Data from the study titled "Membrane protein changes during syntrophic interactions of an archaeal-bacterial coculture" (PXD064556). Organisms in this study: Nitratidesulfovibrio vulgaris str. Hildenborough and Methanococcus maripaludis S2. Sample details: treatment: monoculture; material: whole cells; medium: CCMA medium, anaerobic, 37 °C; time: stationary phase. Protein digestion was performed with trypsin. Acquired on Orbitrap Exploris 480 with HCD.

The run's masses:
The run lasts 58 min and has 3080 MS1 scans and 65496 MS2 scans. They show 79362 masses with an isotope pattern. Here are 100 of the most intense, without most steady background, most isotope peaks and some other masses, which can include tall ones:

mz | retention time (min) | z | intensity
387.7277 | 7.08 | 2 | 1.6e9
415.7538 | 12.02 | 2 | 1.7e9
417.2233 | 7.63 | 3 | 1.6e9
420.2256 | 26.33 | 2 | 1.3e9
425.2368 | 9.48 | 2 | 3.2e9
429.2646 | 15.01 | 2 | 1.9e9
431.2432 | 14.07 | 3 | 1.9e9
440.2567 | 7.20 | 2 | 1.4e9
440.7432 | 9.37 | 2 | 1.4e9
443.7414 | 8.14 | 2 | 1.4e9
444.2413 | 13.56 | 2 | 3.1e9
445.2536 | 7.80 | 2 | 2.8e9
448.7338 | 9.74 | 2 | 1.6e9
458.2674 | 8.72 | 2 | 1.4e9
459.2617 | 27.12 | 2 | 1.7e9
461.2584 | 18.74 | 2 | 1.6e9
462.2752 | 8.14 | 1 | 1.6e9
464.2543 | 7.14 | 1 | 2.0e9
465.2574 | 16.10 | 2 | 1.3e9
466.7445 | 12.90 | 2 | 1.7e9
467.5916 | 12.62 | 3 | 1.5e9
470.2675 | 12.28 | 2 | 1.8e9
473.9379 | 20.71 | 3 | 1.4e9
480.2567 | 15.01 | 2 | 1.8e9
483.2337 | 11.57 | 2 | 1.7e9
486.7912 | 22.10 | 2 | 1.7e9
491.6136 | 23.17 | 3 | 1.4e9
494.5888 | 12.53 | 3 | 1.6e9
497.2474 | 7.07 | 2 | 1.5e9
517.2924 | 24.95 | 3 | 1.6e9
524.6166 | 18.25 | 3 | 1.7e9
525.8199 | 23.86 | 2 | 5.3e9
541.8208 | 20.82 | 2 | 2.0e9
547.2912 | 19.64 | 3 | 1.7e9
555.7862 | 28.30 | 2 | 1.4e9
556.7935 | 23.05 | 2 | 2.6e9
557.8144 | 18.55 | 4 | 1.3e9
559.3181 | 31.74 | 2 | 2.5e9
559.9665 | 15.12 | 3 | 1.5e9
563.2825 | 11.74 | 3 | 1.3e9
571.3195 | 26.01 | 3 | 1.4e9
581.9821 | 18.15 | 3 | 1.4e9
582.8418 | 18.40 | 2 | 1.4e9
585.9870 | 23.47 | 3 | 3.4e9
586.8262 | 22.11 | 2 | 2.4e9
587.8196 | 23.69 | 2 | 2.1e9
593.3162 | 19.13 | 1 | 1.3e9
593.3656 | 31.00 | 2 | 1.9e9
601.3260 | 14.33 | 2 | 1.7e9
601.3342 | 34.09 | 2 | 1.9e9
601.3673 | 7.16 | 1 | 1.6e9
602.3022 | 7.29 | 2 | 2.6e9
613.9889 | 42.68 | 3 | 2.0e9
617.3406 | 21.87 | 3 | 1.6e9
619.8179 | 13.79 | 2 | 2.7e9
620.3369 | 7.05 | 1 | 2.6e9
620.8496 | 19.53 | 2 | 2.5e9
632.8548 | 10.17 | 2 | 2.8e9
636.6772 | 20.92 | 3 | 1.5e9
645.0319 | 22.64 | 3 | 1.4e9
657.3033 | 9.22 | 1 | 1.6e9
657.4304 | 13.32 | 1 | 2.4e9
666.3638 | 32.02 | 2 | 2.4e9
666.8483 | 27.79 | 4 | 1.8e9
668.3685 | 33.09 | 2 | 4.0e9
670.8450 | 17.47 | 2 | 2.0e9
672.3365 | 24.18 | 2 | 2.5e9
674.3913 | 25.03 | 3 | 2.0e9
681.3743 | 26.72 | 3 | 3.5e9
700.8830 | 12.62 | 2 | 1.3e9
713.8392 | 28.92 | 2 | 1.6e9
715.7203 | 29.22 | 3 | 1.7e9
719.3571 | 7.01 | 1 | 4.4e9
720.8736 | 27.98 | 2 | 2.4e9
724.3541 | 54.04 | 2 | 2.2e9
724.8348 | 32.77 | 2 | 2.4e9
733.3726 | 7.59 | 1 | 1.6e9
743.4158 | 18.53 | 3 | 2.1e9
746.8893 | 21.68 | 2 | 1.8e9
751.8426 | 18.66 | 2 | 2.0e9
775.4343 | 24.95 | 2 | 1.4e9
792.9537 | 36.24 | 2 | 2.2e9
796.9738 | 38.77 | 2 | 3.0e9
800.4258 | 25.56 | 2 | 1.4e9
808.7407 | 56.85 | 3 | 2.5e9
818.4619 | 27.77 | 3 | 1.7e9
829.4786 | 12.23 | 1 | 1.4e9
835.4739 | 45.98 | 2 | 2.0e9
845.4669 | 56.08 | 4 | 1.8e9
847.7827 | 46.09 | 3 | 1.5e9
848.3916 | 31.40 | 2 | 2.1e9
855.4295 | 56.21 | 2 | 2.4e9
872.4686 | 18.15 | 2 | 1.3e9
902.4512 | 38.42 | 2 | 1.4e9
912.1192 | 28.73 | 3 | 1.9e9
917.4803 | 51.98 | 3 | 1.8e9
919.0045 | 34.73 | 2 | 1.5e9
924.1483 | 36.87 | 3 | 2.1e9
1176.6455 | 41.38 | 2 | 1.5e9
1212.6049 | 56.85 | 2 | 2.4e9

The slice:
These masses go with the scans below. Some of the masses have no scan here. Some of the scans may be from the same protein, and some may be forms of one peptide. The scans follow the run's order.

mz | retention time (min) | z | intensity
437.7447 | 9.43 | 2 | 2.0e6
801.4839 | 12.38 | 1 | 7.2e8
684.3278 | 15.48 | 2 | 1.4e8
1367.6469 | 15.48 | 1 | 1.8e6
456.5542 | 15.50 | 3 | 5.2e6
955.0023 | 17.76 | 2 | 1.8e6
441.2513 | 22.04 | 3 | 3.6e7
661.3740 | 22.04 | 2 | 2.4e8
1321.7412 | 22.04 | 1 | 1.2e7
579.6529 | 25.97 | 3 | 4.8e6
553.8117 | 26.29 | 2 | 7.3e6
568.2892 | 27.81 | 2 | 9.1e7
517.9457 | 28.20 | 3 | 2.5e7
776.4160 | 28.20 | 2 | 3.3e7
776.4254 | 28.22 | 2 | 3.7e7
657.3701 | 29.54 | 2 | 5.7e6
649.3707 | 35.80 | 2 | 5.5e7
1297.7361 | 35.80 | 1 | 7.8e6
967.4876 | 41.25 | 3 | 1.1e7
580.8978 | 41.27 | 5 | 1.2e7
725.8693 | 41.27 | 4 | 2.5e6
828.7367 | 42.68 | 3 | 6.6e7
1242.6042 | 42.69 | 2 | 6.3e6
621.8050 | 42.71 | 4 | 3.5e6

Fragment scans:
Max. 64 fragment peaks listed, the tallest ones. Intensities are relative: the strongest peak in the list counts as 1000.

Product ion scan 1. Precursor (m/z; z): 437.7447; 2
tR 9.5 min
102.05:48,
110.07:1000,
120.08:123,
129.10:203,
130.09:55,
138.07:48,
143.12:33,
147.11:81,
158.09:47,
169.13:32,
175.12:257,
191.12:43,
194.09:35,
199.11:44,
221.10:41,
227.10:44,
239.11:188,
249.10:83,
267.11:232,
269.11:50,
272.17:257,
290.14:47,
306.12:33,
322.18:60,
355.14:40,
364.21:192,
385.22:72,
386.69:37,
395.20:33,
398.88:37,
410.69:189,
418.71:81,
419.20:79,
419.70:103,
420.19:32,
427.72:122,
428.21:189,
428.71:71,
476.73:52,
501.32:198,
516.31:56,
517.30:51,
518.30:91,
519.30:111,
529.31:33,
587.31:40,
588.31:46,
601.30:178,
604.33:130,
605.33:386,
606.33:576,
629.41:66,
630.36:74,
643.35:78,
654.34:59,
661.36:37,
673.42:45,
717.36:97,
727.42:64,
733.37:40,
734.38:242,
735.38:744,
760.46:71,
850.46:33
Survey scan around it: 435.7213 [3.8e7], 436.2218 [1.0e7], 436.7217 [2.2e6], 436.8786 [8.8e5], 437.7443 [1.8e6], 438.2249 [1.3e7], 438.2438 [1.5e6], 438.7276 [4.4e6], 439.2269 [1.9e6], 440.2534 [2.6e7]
Matches: no confident match

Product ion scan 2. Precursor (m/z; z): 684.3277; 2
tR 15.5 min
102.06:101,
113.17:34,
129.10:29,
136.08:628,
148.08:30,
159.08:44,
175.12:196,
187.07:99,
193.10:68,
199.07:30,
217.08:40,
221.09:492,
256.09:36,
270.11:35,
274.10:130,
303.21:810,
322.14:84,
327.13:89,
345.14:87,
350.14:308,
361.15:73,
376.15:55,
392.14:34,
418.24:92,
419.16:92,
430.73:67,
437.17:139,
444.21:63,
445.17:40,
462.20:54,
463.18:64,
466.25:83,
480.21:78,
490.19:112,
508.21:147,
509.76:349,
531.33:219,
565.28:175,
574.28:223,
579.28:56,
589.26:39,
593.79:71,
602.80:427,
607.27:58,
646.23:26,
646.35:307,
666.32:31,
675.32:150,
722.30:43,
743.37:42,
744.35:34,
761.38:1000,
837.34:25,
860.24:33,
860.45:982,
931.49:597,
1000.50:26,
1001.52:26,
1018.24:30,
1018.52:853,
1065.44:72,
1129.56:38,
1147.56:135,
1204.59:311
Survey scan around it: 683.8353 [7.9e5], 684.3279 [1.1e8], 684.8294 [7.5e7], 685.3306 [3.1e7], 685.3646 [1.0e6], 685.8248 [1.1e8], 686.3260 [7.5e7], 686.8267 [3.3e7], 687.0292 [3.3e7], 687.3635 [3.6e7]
Matches:
* YGESAVDDIDKR, 0.99
Labelled peaks: {"Imm-E": 102.06, "Imm-Y": 136.08, "internal SA": 159.08, "y1": 175.12, "internal GE": 187.07, "a2": 193.10, "internal ES-H2O": 199.07, "internal ES": 217.08, "b2": 221.09, "internal GES-H2O": 256.09, "internal GES": 274.10, "y2": 303.21, "a3": 322.14, "internal GESA": 345.14, "b3": 350.14, "y3": 418.24, "b4-H2O": 419.16, "y7^2+": 430.73, "b4": 437.17, "y8^2+": 466.25, "a5": 480.21, "b5-H2O": 490.19, "b5": 508.21, "y9^2+": 509.76, "y4": 531.33, "y10-H2O^2+": 565.28, "y10^2+": 574.28, "a6": 579.28, "b6-H2O": 589.26, "y11-H2O^2+": 593.79, "y11^2+": 602.80, "b6": 607.27, "y5": 646.35, "p-H2O^2+": 675.32, "b7": 722.30, "y6-H2O": 743.37, "y6-NH3": 744.35, "y6": 761.38, "b8": 837.34, "y7": 860.45, "y8": 931.49, "y9-H2O": 1000.50, "y9": 1018.52, "b10": 1065.44, "y10-H2O": 1129.56, "y10": 1147.56, "y11": 1204.59}

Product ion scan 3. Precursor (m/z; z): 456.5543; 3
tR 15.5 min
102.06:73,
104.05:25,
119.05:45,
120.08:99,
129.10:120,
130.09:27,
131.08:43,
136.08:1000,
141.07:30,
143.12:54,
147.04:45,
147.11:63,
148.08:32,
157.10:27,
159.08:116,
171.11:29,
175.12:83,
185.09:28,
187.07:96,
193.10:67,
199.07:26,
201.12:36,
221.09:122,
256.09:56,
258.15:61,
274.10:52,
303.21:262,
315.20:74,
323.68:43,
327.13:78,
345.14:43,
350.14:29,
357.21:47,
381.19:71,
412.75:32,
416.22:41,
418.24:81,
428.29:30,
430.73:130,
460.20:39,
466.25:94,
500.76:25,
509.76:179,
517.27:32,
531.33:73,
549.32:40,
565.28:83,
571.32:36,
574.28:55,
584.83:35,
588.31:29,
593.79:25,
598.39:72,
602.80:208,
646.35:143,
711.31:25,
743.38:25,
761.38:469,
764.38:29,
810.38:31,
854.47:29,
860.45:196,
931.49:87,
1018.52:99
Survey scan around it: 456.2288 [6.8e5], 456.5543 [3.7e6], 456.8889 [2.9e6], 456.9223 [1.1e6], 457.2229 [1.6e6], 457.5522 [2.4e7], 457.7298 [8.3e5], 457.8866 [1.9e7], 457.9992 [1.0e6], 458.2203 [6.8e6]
The same neutral mass as scan 2, in a different charge state and at about the same time. The peaks in common include scan 2's y7, y7^2+, y8, y8^2+, y9, y9^2+, y10^2+ and y11^2+.
Matches:
* YGESAVDDIDKR, 0.99
Labelled peaks: {"Imm-E": 102.06, "internal SA-CO": 131.08, "Imm-Y": 136.08, "internal SA-H2O": 141.07, "internal AV-CO": 143.12, "internal SA": 159.08, "internal AV": 171.11, "y1": 175.12, "internal GE": 187.07, "a2": 193.10, "b2": 221.09, "internal GES-H2O": 256.09, "internal SAV": 258.15, "internal GES": 274.10, "y2": 303.21, "y5^2+": 323.68, "b3": 350.14, "internal IDK": 357.21, "y6^2+": 381.19, "y3": 418.24, "y7^2+": 430.73, "y8^2+": 466.25, "y9-H2O^2+": 500.76, "y9^2+": 509.76, "y4": 531.33, "y10-H2O^2+": 565.28, "y10^2+": 574.28, "y11-H2O^2+": 593.79, "y11^2+": 602.80, "y5": 646.35, "y6-H2O": 743.38, "y6": 761.38, "y7": 860.45, "y8": 931.49, "y9": 1018.52}

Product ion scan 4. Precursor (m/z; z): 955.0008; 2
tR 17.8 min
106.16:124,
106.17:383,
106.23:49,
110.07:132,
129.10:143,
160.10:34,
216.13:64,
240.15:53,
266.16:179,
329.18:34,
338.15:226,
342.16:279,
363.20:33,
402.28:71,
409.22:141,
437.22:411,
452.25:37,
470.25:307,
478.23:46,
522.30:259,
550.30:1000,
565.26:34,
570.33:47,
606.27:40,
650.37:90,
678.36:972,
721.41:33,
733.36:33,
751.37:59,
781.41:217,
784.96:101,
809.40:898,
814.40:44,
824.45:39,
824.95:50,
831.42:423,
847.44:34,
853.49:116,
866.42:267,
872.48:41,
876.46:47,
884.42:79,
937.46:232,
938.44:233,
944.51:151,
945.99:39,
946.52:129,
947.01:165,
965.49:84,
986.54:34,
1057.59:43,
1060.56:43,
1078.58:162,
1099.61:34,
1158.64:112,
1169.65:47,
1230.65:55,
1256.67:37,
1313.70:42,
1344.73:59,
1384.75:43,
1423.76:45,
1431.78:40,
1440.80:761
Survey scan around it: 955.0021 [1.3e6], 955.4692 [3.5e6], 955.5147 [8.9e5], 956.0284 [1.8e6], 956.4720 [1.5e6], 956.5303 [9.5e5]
Matches:
* SKFDSSVTIIPKSEKNE, 0.98
Labelled peaks: {"b2": 216.13, "b3": 363.20, "b4": 478.23, "b5": 565.26, "y5": 606.27, "b7-H2O": 733.36, "b7": 751.37, "y7-NH3": 814.40, "b15^2+": 824.45, "b15^2+ M+1": 824.95, "y7": 831.42, "y15^2+": 847.44, "y8": 944.51, "p-H2O^2+": 945.99, "b9": 965.49, "y9": 1057.59, "b10-H2O": 1060.56, "b10": 1078.58, "y10": 1158.64, "y12": 1344.73, "y13": 1431.78}

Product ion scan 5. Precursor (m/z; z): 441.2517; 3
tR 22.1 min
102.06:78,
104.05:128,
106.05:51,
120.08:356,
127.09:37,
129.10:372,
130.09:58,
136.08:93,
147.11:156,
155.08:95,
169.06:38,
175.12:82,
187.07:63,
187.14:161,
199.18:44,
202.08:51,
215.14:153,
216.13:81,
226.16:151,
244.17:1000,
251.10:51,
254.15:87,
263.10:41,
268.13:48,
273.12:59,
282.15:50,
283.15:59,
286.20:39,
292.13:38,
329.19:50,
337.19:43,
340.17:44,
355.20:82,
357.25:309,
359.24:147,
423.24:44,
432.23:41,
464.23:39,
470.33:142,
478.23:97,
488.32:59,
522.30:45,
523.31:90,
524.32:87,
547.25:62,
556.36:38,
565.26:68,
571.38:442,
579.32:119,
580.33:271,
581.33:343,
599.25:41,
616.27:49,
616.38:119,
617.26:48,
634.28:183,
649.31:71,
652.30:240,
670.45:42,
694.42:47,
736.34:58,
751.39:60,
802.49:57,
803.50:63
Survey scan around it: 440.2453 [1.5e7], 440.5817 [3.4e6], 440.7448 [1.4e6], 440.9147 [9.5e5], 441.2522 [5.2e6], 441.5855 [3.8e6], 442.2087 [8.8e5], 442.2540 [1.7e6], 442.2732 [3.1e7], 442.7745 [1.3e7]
Against scan 4, this peptide measures about 587.25 Da lighter. Recurring here: that scan's b2, b4 and b5. Moved by the same mass: that scan's y7 to 244.17 (y2 here), y8 to 357.25 (y3 here), y9 to 470.33 (y4 here), y10 to 571.38 (y5 here).
Matches:
* SKFDSSVTIIPK, 0.99
Labelled peaks: {"Imm-F": 120.08, "y1-H2O": 129.10, "y1-NH3": 130.09, "y1": 147.11, "internal TI-CO": 187.14, "internal TI": 215.14, "b2": 216.13, "y2-H2O": 226.16, "y2": 244.17, "internal FD": 263.10, "y5^2+": 286.20, "y3": 357.25, "y4": 470.33, "b4": 478.23, "b5-H2O": 547.25, "b5": 565.26, "y5": 571.38, "b6-H2O": 634.28, "b6": 652.30, "y6": 670.45}

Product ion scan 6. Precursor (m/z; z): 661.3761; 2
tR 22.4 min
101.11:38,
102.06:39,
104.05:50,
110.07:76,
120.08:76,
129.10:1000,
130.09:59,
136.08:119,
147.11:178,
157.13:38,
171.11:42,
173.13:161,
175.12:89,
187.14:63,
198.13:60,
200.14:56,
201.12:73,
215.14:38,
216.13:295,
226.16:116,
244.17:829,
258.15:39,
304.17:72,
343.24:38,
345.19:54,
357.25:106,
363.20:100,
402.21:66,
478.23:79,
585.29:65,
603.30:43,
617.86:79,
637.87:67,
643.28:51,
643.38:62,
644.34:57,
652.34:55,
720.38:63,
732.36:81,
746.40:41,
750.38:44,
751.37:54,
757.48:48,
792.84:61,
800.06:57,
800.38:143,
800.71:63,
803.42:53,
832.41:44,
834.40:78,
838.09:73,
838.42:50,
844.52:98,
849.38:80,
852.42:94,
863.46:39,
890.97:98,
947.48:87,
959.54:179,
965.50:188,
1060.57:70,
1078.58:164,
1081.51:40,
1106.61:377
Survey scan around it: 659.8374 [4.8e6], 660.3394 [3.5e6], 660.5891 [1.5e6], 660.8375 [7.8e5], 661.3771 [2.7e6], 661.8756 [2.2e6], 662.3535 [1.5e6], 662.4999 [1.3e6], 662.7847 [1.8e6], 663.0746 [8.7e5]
Same neutral mass as scan 5, at another charge and at about the same time. Recurring here: scan 5's b2, b4, y1, y2 and y3.
Matches:
* SKFDSSVTIIPK, 0.99
Labelled peaks: {"Imm-K": 101.11, "Imm-F": 120.08, "y1-H2O": 129.10, "y1-NH3": 130.09, "y1": 147.11, "internal VT-CO": 173.13, "internal TI-CO": 187.14, "b2-H2O": 198.13, "internal VT": 201.12, "internal TI": 215.14, "b2": 216.13, "y2-H2O": 226.16, "y2": 244.17, "b3-H2O": 345.19, "y3": 357.25, "b3": 363.20, "b4": 478.23, "y11^2+": 617.86, "b7": 751.37, "y7": 757.48, "b8-H2O": 834.40, "y8": 844.52, "b8": 852.42, "b9-H2O": 947.48, "y9": 959.54, "b9": 965.50, "b10-H2O": 1060.57, "b10": 1078.58, "y10": 1106.61}

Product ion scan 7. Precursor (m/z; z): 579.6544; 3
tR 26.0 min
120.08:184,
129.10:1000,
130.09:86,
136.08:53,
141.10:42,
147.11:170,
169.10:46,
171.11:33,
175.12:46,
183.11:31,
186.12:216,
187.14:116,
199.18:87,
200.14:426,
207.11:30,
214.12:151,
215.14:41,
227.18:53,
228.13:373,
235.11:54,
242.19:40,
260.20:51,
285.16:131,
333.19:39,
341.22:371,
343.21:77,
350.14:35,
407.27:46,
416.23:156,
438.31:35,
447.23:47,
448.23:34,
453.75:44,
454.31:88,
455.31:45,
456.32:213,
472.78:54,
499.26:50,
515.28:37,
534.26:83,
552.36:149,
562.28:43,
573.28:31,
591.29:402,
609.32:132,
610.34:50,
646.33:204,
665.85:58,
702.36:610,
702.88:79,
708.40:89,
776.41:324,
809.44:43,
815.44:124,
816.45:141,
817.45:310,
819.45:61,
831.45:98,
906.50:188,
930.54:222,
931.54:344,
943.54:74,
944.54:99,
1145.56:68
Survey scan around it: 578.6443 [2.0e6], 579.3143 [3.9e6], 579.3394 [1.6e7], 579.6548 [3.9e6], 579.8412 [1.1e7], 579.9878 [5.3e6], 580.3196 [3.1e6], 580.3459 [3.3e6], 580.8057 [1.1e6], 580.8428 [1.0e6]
Matches:
* GKFLRNDPTVSDFIK, 0.99
Labelled peaks: {"Imm-F": 120.08, "y1-H2O": 129.10, "y1-NH3": 130.09, "y1": 147.11, "b2-NH3": 169.10, "b2": 186.12, "y2-H2O": 242.19, "y2": 260.20, "b3": 333.19, "internal SDF": 350.14, "y3": 407.27, "b7^2+": 416.23, "y8^2+": 453.75, "internal LRND": 499.26, "b9^2+": 515.28, "y5": 609.32, "y11^2+": 646.33, "b12^2+": 665.85, "y12^2+": 702.88, "y6": 708.40, "y13^2+": 776.41, "y7": 809.44, "b7": 831.45, "y8": 906.50}

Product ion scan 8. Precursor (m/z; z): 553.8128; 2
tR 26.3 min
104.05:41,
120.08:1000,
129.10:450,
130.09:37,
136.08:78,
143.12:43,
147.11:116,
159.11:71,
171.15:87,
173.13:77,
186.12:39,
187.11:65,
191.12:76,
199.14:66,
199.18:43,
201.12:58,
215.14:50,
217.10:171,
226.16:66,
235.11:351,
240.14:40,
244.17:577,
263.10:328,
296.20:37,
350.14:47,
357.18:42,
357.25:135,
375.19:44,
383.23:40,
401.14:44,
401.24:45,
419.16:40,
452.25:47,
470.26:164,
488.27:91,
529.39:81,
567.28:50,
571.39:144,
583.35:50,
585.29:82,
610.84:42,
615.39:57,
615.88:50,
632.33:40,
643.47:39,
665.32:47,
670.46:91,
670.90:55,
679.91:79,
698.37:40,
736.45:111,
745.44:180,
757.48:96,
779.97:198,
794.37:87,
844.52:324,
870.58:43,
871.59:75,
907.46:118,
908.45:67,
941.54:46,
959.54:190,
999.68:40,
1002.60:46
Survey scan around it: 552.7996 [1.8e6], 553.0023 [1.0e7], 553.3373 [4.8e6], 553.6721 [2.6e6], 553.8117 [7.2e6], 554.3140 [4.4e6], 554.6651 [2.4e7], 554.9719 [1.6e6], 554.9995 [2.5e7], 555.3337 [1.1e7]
Against scan 5, this peptide measures about 215.12 Da lighter. Shared peaks include that scan's y1, y2, y3, y5 and y6. Shifted by that mass: that scan's b4 to 263.10 (b2 here), b5 to 350.14 (b3 here).
Matches:
* FDSSVTIIPK, 0.99
Labelled peaks: {"Imm-F": 120.08, "y1-H2O": 129.10, "y1-NH3": 130.09, "y1": 147.11, "internal SV-CO": 159.11, "internal VT-CO": 173.13, "internal SV": 187.11, "internal VT": 201.12, "internal TI": 215.14, "y2-H2O": 226.16, "a2": 235.11, "y2": 244.17, "b2": 263.10, "b3": 350.14, "y3": 357.25, "internal SVTI": 401.24, "b4-H2O": 419.16, "y5": 571.39, "y6": 670.46, "y7": 757.48, "y8": 844.52, "y9": 959.54}

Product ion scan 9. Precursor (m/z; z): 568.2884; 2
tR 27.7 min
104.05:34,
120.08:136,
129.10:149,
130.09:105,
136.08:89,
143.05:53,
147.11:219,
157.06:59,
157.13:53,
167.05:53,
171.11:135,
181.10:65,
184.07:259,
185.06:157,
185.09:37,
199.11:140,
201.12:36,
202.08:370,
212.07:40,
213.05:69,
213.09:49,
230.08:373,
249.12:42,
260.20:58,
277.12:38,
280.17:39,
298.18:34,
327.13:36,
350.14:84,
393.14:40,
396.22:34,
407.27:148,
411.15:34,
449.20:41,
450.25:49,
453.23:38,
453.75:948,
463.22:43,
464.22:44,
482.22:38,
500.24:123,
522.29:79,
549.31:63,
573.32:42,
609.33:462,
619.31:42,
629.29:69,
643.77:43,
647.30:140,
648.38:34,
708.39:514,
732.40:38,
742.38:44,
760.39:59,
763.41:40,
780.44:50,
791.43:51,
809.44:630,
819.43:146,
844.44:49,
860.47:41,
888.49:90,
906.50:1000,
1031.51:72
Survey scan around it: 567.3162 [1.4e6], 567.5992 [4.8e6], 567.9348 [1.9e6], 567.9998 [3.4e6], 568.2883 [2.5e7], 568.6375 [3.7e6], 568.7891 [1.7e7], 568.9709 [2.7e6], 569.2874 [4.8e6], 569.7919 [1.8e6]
Relative to scan 7, this peptide measures about 601.38 Da lighter. Recurring here: that scan's y1, y2, y3, y5, y6, y7, y8 and y8^2+. Shifted by that mass: scan 7's b7 to 230.08 (b2 here).
Matches:
* NDPTVSDFIK, 0.99
Labelled peaks: {"Imm-F": 120.08, "y1-H2O": 129.10, "y1-NH3": 130.09, "y1": 147.11, "internal PT-CO": 171.11, "internal PT-H2O": 181.10, "internal DP-CO": 185.09, "internal PT": 199.11, "internal TV": 201.12, "a2": 202.08, "b2-H2O": 212.07, "b2-NH3": 213.05, "internal DP": 213.09, "b2": 230.08, "y2": 260.20, "internal PTV-H2O": 280.17, "internal PTV": 298.18, "b3": 327.13, "internal SDF": 350.14, "y7-H2O^2+": 396.22, "y3": 407.27, "b4-NH3": 411.15, "internal VSDF": 449.20, "y8^2+": 453.75, "internal SDFI": 463.22, "internal PTVSD": 500.24, "y4": 522.29, "y5": 609.33, "internal PTVSDF": 647.30, "y6": 708.39, "y7-H2O": 791.43, "y7": 809.44, "y8-H2O": 888.49, "y8": 906.50}

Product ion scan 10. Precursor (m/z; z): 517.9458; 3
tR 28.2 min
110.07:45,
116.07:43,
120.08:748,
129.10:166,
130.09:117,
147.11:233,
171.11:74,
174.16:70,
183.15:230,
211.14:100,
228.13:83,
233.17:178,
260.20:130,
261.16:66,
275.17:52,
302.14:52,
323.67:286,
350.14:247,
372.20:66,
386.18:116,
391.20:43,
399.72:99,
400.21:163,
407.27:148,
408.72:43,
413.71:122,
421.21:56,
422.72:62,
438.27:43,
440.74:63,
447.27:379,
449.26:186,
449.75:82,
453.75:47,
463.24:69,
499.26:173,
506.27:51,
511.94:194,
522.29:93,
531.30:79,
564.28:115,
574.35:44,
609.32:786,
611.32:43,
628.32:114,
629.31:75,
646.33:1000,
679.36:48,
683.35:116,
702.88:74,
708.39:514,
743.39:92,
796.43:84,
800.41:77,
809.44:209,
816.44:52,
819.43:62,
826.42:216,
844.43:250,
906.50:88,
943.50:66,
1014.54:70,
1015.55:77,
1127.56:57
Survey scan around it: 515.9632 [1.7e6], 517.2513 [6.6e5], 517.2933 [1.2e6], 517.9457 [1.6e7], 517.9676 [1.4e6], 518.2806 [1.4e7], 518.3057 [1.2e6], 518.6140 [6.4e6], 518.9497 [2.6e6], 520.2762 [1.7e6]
Compared with scan 7, this peptide measures about 185.13 Da lighter. The peaks in common include that scan's y2, y3, y5, y6, y7, y8, y8^2+ and y12^2+. Shifted by that mass, divided by the ion's charge: that scan's b7 to 646.33 (b5 here), b7^2+ to 323.67 (b5^2+ here), b9^2+ to 422.72 (b7^2+ here).
Matches:
* FLRNDPTVSDFIK, 0.99
Labelled peaks: {"Imm-F": 120.08, "y1-H2O": 129.10, "y1-NH3": 130.09, "y1": 147.11, "a2": 233.17, "y2": 260.20, "b2": 261.16, "internal VSD": 302.14, "b5^2+": 323.67, "internal SDF": 350.14, "b6^2+": 372.20, "internal RND": 386.18, "y3": 407.27, "b7-H2O^2+": 413.71, "b7^2+": 422.72, "y8^2+": 453.75, "internal LRND": 499.26, "p-H2O^3+": 511.94, "y4": 522.29, "b4": 531.30, "b10-H2O^2+": 564.28, "y5": 609.32, "b5-H2O": 628.32, "b5-NH3": 629.31, "b5": 646.33, "y12^2+": 702.88, "y6": 708.39, "b6": 743.39, "y7": 809.44, "b7-H2O": 826.42, "b7": 844.43, "y8": 906.50, "b8": 943.50, "b10-H2O": 1127.56}

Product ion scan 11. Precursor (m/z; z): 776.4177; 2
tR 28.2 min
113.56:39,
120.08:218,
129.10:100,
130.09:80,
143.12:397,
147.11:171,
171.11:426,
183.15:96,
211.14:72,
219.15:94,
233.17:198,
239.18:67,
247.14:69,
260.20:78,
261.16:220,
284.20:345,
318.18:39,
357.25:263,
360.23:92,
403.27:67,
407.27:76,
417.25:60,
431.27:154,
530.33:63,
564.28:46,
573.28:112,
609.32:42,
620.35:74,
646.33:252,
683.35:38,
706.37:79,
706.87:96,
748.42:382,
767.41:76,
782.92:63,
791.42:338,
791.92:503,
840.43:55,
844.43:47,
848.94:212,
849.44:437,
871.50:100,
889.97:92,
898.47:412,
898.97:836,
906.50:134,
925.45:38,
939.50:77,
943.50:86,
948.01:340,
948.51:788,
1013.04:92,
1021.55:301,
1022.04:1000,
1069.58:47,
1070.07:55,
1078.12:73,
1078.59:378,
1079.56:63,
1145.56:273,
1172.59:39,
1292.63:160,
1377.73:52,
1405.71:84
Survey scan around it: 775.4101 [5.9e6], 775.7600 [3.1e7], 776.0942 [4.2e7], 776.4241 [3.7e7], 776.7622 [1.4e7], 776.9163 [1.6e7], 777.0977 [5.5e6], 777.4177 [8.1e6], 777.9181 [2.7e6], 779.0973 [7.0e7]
Same neutral mass as scan 10, in a different charge state and at about the same time. Shared peaks include that scan's b5, b7, b8, y1, y2, y3, y5 and y8.
Matches:
* FLRNDPTVSDFIK, 0.99
Labelled peaks: {"Imm-F": 120.08, "y1-H2O": 129.10, "y1-NH3": 130.09, "y1": 147.11, "a2": 233.17, "y2": 260.20, "b2": 261.16, "y3": 407.27, "b3": 417.25, "b10-H2O^2+": 564.28, "b10^2+": 573.28, "y5": 609.32, "b5": 646.33, "p-H2O^2+": 767.41, "y7-H2O": 791.42, "b7": 844.43, "y8": 906.50, "b8": 943.50, "b10": 1145.56, "b11": 1292.63, "a12": 1377.73, "b12": 1405.71}
Further peaks fit a co-eluting peptide: AVIFVVDGLGDRPDKNGNTPLK, 3+, precursor 775.76. Ions: b2 171.11, b3 284.20, y3 357.25, b4 431.27, b5 530.33, y8 871.50

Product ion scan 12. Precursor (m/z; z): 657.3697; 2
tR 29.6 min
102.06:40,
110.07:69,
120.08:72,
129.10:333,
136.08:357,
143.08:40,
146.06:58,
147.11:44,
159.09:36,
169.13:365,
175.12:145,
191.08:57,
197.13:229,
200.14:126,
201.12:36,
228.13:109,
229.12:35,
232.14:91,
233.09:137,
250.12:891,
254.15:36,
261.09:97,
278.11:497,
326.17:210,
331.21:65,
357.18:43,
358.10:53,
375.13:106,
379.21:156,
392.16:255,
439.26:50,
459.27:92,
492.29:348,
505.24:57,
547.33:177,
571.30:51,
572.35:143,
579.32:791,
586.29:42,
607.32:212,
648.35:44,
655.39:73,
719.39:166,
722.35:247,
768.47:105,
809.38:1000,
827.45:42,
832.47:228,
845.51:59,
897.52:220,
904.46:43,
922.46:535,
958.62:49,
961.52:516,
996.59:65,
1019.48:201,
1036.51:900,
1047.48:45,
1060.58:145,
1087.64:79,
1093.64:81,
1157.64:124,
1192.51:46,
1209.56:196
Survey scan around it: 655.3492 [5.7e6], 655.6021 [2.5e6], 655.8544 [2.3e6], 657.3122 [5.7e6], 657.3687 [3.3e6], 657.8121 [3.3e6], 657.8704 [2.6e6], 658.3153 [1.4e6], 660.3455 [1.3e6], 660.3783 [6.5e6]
Matches:
* GVPVELM(ox)LQVGR, 0.99
Labelled peaks: {"Imm-E": 102.06, "a2": 129.10, "y1": 175.12, "y2": 232.14, "b3": 254.15, "internal PVE": 326.17, "y3": 331.21, "internal PVEL": 439.26, "y4": 459.27, "y10-CH4SO^2+": 547.33, "y5": 572.35, "y10^2+": 579.32, "internal PVELM(ox)": 586.29, "y6-CH4SO": 655.39, "y6": 719.39, "y7-CH4SO": 768.47, "y7": 832.47, "y8-CH4SO": 897.52, "y8": 961.52, "y9-CH4SO": 996.59, "y9": 1060.58, "y10-CH4SO": 1093.64, "y10": 1157.64}
Further peaks fit a co-eluting peptide: NYNLSDDIGFR, 2+, precursor 657.31. Ions: b2 278.11, y3 379.21, b3 392.16, y4 492.29, b4 505.24, y5 607.32, y6 722.35, y7 809.38, y8 922.46, y9 1036.51

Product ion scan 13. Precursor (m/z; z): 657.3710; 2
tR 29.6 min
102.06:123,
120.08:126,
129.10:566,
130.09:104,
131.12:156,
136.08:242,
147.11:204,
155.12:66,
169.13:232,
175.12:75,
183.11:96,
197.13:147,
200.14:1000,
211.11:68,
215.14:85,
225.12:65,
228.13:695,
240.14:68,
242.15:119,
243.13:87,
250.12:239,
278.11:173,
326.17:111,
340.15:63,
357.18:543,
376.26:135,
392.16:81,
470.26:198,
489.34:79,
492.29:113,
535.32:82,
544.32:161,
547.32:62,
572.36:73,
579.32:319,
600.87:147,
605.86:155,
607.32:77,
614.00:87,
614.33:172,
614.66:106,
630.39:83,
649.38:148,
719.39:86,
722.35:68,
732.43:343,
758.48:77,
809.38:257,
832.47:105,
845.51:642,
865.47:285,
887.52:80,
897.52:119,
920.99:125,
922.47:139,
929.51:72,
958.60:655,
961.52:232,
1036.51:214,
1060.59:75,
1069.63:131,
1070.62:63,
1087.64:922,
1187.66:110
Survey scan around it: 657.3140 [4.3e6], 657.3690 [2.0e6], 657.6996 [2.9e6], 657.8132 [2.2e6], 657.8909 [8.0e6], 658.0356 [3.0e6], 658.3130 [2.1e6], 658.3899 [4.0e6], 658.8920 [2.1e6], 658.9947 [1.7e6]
Same precursor as scan 12 and at about the same time. Recurring here: that scan's y1, y5, y6, y7, y8, y9 and y10^2+.
Matches:
* GVPVELM(ox)LQVGR, 0.90
Labelled peaks: {"Imm-E": 102.06, "a2": 129.10, "y1": 175.12, "y10-CH4SO^2+": 547.32, "y5": 572.36, "y10^2+": 579.32, "y6": 719.39, "y7": 832.47, "y8-CH4SO": 897.52, "y8": 961.52, "y9": 1060.59}
Further peaks fit a co-eluting peptide: NYNLSDDIGFR, 2+, precursor 657.31. Ions: b2 278.11, b3 392.16, y4 492.29, y5 607.32, y6 722.35, y7 809.38, y8 922.47, y9 1036.51

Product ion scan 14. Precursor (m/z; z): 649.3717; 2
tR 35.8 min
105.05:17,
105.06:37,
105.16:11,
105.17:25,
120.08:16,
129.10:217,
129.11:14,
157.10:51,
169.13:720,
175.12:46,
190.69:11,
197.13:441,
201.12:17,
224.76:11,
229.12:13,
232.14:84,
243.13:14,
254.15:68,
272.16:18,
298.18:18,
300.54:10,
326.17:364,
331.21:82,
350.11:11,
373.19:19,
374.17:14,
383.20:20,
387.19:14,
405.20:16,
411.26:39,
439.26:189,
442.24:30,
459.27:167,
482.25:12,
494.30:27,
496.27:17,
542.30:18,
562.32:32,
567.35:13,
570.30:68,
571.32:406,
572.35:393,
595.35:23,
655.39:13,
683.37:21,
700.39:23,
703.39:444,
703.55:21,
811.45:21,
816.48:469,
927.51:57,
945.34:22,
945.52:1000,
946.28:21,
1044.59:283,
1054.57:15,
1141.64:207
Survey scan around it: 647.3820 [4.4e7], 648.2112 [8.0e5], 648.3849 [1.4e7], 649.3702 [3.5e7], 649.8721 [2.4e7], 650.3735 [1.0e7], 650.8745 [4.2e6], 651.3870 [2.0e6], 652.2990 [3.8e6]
Relative to scan 12, this peptide measures about 16.00 Da lighter. Recurring here: that scan's b3, y1, y2, y3, y4 and y5. Moved by the same mass: that scan's y6 to 703.39, y7 to 816.48, y8 to 945.52, y9 to 1044.59, y10 to 1141.64.
Matches:
* GVPVELMLQVGR, 0.99
Labelled peaks: {"a2": 129.10, "Imm-R": 129.11, "b2": 157.10, "internal VP-CO": 169.13, "y1": 175.12, "internal VP": 197.13, "internal VE-CO": 201.12, "internal VE": 229.12, "y2": 232.14, "internal EL": 243.13, "b3": 254.15, "internal PVE": 326.17, "y3": 331.21, "internal MLQ": 373.19, "internal ELM": 374.17, "internal PVEL": 439.26, "y4-NH3": 442.24, "y4": 459.27, "y10-H2O^2+": 562.32, "a6": 567.35, "internal PVELM": 570.30, "y10^2+": 571.32, "y5": 572.35, "b6": 595.35, "y6": 703.39, "y7": 816.48, "y8-H2O": 927.51, "y8": 945.52, "y9": 1044.59, "y10": 1141.64}

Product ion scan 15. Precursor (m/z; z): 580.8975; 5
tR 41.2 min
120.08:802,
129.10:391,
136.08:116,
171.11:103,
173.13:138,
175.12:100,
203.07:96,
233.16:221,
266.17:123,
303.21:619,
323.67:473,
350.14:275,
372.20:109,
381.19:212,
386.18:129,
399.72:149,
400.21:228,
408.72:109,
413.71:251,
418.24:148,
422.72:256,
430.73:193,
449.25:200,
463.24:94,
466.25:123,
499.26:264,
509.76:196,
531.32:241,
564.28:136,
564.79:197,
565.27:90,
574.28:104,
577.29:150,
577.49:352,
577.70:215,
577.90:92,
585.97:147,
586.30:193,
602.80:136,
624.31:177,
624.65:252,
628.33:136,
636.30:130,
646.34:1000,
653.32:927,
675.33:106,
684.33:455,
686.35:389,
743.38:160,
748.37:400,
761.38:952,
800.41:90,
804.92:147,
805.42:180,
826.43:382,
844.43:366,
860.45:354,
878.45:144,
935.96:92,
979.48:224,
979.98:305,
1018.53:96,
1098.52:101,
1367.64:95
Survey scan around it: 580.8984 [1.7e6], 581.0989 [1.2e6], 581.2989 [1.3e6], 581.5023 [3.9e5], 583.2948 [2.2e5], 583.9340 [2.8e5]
Relative to scan 10, this peptide measures about 1348.64 Da heavier. Recurring here: scan 10's b5, b5^2+, b6, b6^2+, b7 and b7^2+.
Matches:
* FLRNDPTVSDFIKYGESAVDDIDKR, 0.99
Labelled peaks: {"Imm-F": 120.08, "Imm-Y": 136.08, "internal AV": 171.11, "y1": 175.12, "internal SD": 203.07, "a2": 233.16, "y4^2+": 266.17, "y2": 303.21, "b5^2+": 323.67, "internal SDF": 350.14, "b6^2+": 372.20, "y6^2+": 381.19, "internal RND": 386.18, "b7-H2O^2+": 413.71, "y3": 418.24, "b7^2+": 422.72, "y7^2+": 430.73, "y8^2+": 466.25, "y13^3+": 499.26, "y9^2+": 509.76, "y4": 531.32, "b10-H2O^2+": 564.28, "y10^2+": 574.28, "p-H2O^5+": 577.29, "p-NH3^5+": 577.49, "p-NH3^5+ M+1": 577.70, "p-NH3^5+ M+2": 577.90, "y15^3+": 585.97, "y15^3+ M+1": 586.30, "y11^2+": 602.80, "y16^3+": 624.31, "y16^3+ M+1": 624.65, "b16^3+": 628.33, "b5": 646.34, "y17^3+": 653.32, "y12-H2O^2+": 675.33, "y12^2+": 684.33, "y18^3+": 686.35, "b6": 743.38, "y13^2+": 748.37, "y6": 761.38, "y14^2+": 804.92, "y14^2+ M+1": 805.42, "b7-H2O": 826.43, "b7": 844.43, "y7": 860.45, "y15^2+": 878.45, "y16^2+": 935.96, "y17^2+": 979.48, "y17^2+ M+1": 979.98, "y9": 1018.53, "y12": 1367.64}

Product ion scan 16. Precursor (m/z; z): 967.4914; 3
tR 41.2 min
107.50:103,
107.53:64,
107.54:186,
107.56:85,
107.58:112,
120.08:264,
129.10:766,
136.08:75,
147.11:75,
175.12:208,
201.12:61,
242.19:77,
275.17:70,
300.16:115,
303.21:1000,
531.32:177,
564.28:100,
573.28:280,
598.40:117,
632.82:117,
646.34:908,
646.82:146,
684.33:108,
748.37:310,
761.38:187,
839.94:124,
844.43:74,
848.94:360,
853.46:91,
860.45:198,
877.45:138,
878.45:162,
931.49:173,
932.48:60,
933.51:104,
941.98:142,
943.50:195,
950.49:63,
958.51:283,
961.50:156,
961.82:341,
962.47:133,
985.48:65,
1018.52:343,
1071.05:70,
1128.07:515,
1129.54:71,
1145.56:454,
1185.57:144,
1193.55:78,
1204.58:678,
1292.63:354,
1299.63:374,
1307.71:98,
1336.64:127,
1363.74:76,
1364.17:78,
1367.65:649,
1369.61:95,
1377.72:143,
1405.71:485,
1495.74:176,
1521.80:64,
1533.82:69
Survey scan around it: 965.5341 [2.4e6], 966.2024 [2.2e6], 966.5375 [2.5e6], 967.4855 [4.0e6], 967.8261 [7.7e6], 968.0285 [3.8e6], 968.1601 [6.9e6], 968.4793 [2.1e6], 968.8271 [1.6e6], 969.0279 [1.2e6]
Same neutral mass as scan 15, in a different charge state and at about the same time. The peaks in common include scan 15's y4, y6, y7, y9, y12, y12^2+, y13^2+ and y15^2+.
Matches:
* FLRNDPTVSDFIKYGESAVDDIDKR, 0.99
Labelled peaks: {"Imm-F": 120.08, "Imm-Y": 136.08, "y1": 175.12, "internal TV": 201.12, "internal IK": 242.19, "y2": 303.21, "y4": 531.32, "b10-H2O^2+": 564.28, "b10^2+": 573.28, "b5": 646.34, "b11^2+": 646.82, "y12^2+": 684.33, "y13^2+": 748.37, "y6": 761.38, "b14-H2O^2+": 839.94, "b7": 844.43, "b14^2+": 848.94, "y7": 860.45, "b15^2+": 877.45, "y15^2+": 878.45, "y8": 931.49, "b16^2+": 941.98, "b8": 943.50, "p-NH3^3+": 961.82, "b17^2+": 985.48, "y9": 1018.52, "b20^2+": 1128.07, "y10-H2O": 1129.54, "b10": 1145.56, "b21^2+": 1185.57, "y11": 1204.58, "b11": 1292.63, "b23^2+": 1299.63, "y12": 1367.65, "a12": 1377.72, "b12": 1405.71, "y13": 1495.74, "b13": 1533.82}

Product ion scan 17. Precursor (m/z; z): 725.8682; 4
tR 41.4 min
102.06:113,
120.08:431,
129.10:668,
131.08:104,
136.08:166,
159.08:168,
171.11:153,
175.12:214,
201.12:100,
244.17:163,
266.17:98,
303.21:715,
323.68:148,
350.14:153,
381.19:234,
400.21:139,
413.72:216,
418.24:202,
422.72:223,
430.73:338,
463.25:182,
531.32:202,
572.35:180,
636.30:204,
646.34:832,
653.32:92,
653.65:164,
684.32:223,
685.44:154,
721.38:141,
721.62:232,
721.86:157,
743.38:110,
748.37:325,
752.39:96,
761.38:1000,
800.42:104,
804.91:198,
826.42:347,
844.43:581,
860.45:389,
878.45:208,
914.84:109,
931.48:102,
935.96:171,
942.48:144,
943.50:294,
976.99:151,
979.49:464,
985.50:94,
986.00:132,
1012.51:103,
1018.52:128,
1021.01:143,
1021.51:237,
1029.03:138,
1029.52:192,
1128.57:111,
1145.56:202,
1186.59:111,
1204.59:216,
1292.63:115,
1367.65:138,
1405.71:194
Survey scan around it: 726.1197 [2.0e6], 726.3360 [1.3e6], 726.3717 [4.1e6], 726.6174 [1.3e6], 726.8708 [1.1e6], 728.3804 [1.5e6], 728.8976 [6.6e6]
The same neutral mass as scan 15, at another charge and at about the same time. Shared peaks include that scan's y12, y12^2+, y13^2+, y14^2+, y15^2+, y16^2+, y17^2+ and y17^3+.
Matches:
* FLRNDPTVSDFIKYGESAVDDIDKR, 0.99
Labelled peaks: {"Imm-E": 102.06, "Imm-F": 120.08, "internal SA-CO": 131.08, "Imm-Y": 136.08, "internal SA": 159.08, "internal AV": 171.11, "y1": 175.12, "internal TV": 201.12, "y4^2+": 266.17, "y2": 303.21, "y5^2+": 323.68, "internal SDF": 350.14, "y6^2+": 381.19, "b7-H2O^2+": 413.72, "y3": 418.24, "b7^2+": 422.72, "y7^2+": 430.73, "b8-H2O^2+": 463.25, "y4": 531.32, "b5": 646.34, "y17^3+": 653.32, "y17^3+ M+1": 653.65, "y12^2+": 684.32, "p-NH3^4+": 721.62, "p-NH3^4+ M+1": 721.86, "b6": 743.38, "y13^2+": 748.37, "y20^3+": 752.39, "y6": 761.38, "y14^2+": 804.91, "b7-H2O": 826.42, "b7": 844.43, "y7": 860.45, "y15^2+": 878.45, "y8": 931.48, "y16^2+": 935.96, "b8": 943.50, "b17-NH3^2+": 976.99, "y17^2+": 979.49, "b17^2+": 985.50, "b17^2+ M+1": 986.00, "b9-H2O": 1012.51, "y9": 1018.52, "b18^2+": 1021.01, "b18^2+ M+1": 1021.51, "y18^2+": 1029.03, "b10": 1145.56, "y11-H2O": 1186.59, "y11": 1204.59, "b11": 1292.63, "y12": 1367.65, "b12": 1405.71}

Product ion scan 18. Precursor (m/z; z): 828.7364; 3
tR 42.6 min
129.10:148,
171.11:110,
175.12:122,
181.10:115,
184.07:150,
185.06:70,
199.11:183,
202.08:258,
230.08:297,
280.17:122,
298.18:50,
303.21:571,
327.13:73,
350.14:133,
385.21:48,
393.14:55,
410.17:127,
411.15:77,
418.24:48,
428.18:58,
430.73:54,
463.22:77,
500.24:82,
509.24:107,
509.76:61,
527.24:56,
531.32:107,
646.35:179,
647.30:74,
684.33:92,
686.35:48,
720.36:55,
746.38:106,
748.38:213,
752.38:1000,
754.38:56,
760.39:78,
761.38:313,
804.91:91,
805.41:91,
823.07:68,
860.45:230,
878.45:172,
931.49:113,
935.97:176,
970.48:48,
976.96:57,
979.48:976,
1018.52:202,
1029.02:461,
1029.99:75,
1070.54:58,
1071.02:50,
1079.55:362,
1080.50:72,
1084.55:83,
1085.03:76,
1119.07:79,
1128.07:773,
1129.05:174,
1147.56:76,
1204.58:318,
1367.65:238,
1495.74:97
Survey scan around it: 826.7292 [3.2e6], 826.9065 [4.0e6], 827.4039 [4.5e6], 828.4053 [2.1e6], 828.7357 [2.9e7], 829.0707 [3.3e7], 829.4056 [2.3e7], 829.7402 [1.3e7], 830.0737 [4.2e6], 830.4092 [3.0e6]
Against scan 17, the neutral mass is about 416.26 Da lighter. The peaks in common include that scan's y12^2+, y13^2+, y14^2+, y15^2+, y16^2+, y17^2+, y18^2+ and y20^3+. Shifted by that mass: that scan's b5 to 230.08 (b2 here), b6 to 327.13 (b3 here), b7 to 428.18 (b4 here), b8 to 527.24 (b5 here).
Matches:
* NDPTVSDFIKYGESAVDDIDKR, 0.99
Labelled peaks: {"internal AV": 171.11, "y1": 175.12, "internal PT-H2O": 181.10, "internal PT": 199.11, "a2": 202.08, "b2": 230.08, "internal PTV-H2O": 280.17, "internal PTV": 298.18, "y2": 303.21, "b3": 327.13, "internal SDF": 350.14, "internal PTVS": 385.21, "b4-H2O": 410.17, "b4-NH3": 411.15, "y3": 418.24, "b4": 428.18, "y7^2+": 430.73, "internal SDFI": 463.22, "internal PTVSD": 500.24, "b5-H2O": 509.24, "y9^2+": 509.76, "b5": 527.24, "y4": 531.32, "y5": 646.35, "y12^2+": 684.33, "y13^2+": 748.38, "y20^3+": 752.38, "y6": 761.38, "y14^2+": 804.91, "y7": 860.45, "y15^2+": 878.45, "y8": 931.49, "y16^2+": 935.97, "y17-H2O^2+": 970.48, "y17^2+": 979.48, "y9": 1018.52, "y18^2+": 1029.02, "y19-H2O^2+": 1070.54, "y19-NH3^2+": 1071.02, "y19^2+": 1079.55, "y20-H2O^2+": 1119.07, "y20^2+": 1128.07, "y10": 1147.56, "y11": 1204.58, "y12": 1367.65, "y13": 1495.74}

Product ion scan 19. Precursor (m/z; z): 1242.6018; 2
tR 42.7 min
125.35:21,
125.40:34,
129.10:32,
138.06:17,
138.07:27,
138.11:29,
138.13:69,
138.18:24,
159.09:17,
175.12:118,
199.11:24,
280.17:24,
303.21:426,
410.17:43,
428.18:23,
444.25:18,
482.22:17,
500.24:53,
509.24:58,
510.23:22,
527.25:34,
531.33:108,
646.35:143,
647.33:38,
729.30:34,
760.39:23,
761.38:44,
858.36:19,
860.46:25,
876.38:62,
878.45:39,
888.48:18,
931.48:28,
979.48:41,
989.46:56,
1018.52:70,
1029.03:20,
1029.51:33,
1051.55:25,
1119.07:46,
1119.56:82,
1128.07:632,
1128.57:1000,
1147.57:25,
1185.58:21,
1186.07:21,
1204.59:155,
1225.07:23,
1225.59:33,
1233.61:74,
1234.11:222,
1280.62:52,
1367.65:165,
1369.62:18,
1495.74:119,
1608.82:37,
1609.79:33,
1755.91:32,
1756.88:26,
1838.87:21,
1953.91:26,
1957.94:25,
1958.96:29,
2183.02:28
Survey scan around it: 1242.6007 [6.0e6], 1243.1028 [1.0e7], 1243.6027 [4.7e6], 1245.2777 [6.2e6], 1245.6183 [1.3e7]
Same neutral mass as scan 18, at another charge and at about the same time. Recurring here: that scan's y9, y10, y11, y12, y13, y15^2+, y17^2+ and y20^2+.
Matches:
* NDPTVSDFIKYGESAVDDIDKR, 0.99
Labelled peaks: {"y1": 175.12, "internal PT": 199.11, "y2": 303.21, "b4-H2O": 410.17, "b4": 428.18, "internal PTVSD": 500.24, "b5-H2O": 509.24, "b5": 527.25, "y4": 531.33, "y5": 646.35, "b7": 729.30, "y6": 761.38, "b8-H2O": 858.36, "y7": 860.46, "b8": 876.38, "y15^2+": 878.45, "y8": 931.48, "y17^2+": 979.48, "b9": 989.46, "y9": 1018.52, "y20-H2O^2+": 1119.07, "y20-NH3^2+": 1119.56, "y20^2+": 1128.07, "y20^2+ M+1": 1128.57, "y10": 1147.57, "y21^2+": 1185.58, "y11": 1204.59, "p-H2O^2+": 1233.61, "p-NH3^2+": 1234.11, "b11": 1280.62, "y12": 1367.65, "y13": 1495.74, "y14": 1608.82, "y15": 1755.91, "b17": 1838.87, "y17": 1957.94}

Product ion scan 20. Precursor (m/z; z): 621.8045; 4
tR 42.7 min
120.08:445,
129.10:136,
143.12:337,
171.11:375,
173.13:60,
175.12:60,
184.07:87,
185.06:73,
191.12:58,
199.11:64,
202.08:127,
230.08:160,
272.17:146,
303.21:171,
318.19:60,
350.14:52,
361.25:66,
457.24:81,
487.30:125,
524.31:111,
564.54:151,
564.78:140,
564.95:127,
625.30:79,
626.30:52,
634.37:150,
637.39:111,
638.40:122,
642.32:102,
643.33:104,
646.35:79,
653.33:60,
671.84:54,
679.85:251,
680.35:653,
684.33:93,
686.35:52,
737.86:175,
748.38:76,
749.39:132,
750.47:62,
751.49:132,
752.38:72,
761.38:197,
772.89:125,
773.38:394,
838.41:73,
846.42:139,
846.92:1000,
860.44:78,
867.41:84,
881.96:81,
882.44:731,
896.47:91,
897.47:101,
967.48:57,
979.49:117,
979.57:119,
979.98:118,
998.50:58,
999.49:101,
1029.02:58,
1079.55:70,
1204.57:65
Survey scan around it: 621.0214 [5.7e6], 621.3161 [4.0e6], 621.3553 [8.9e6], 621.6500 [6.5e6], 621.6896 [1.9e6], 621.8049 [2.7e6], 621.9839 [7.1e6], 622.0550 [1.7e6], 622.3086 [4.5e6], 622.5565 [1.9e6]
Same neutral mass as scan 19, at another charge and at about the same time. The peaks in common include that scan's y1, y2, y5, y6, y7, y11 and y17^2+.
Matches:
* NDPTVSDFIKYGESAVDDIDKR, 0.99
Labelled peaks: {"Imm-F": 120.08, "y1": 175.12, "a2": 202.08, "b2": 230.08, "y2": 303.21, "internal SDF": 350.14, "y8-H2O^2+": 457.24, "y20^4+": 564.54, "y20^4+ M+1": 564.78, "y5": 646.35, "y17^3+": 653.33, "y12^2+": 684.33, "y18^3+": 686.35, "y13^2+": 748.38, "y20^3+": 752.38, "y6": 761.38, "y7": 860.44, "y17^2+": 979.49, "y18^2+": 1029.02, "y19^2+": 1079.55, "y11": 1204.57}
Further peaks fit a co-eluting peptide: KDNVANLQDLLIYTLK, 3+, precursor 621.02. Ions: y3 361.25, y4 524.31, y5 637.39, b9 998.50

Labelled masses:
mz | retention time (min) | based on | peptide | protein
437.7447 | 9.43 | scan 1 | unknown | -
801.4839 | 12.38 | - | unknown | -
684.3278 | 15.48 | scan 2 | YGESAVDDIDKR | mcrD
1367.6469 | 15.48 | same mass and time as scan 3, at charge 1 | YGESAVDDIDKR | mcrD
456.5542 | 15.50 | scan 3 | YGESAVDDIDKR | mcrD
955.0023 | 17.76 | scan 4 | SKFDSSVTIIPKSEKNE | mcrD
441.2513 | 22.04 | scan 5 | SKFDSSVTIIPK | mcrD
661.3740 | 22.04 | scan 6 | SKFDSSVTIIPK | mcrD
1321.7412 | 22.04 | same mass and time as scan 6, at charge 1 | SKFDSSVTIIPK | mcrD
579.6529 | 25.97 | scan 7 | GKFLRNDPTVSDFIK | mcrD
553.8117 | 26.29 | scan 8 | FDSSVTIIPK | mcrD
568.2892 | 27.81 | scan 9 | NDPTVSDFIK | mcrD
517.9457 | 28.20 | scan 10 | FLRNDPTVSDFIK | mcrD
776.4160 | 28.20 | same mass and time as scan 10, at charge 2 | FLRNDPTVSDFIK | mcrD
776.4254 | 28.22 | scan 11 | FLRNDPTVSDFIK | mcrD
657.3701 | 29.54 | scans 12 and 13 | GVPVELM(ox)LQVGR | mcrD
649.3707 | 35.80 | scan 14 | GVPVELMLQVGR | mcrD
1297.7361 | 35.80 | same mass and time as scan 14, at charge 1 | GVPVELMLQVGR | mcrD
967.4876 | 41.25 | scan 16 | FLRNDPTVSDFIKYGESAVDDIDKR | mcrD
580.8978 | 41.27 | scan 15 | FLRNDPTVSDFIKYGESAVDDIDKR | mcrD
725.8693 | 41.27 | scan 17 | FLRNDPTVSDFIKYGESAVDDIDKR | mcrD
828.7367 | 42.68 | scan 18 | NDPTVSDFIKYGESAVDDIDKR | mcrD
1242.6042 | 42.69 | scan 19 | NDPTVSDFIKYGESAVDDIDKR | mcrD
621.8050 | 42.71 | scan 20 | NDPTVSDFIKYGESAVDDIDKR | mcrD

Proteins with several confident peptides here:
- Scans 2, 3, 4, 5, 6, 7, 8, 9, 10, 11, 12, 13, 14, 15, 16, 17, 18, 19 and 20: 10 peptides of Methyl-coenzyme M reductase I, protein D (mcrD, Q6LWZ8). These scans cover residues 66-77, 108-134 and 143-159 of its 159 residues.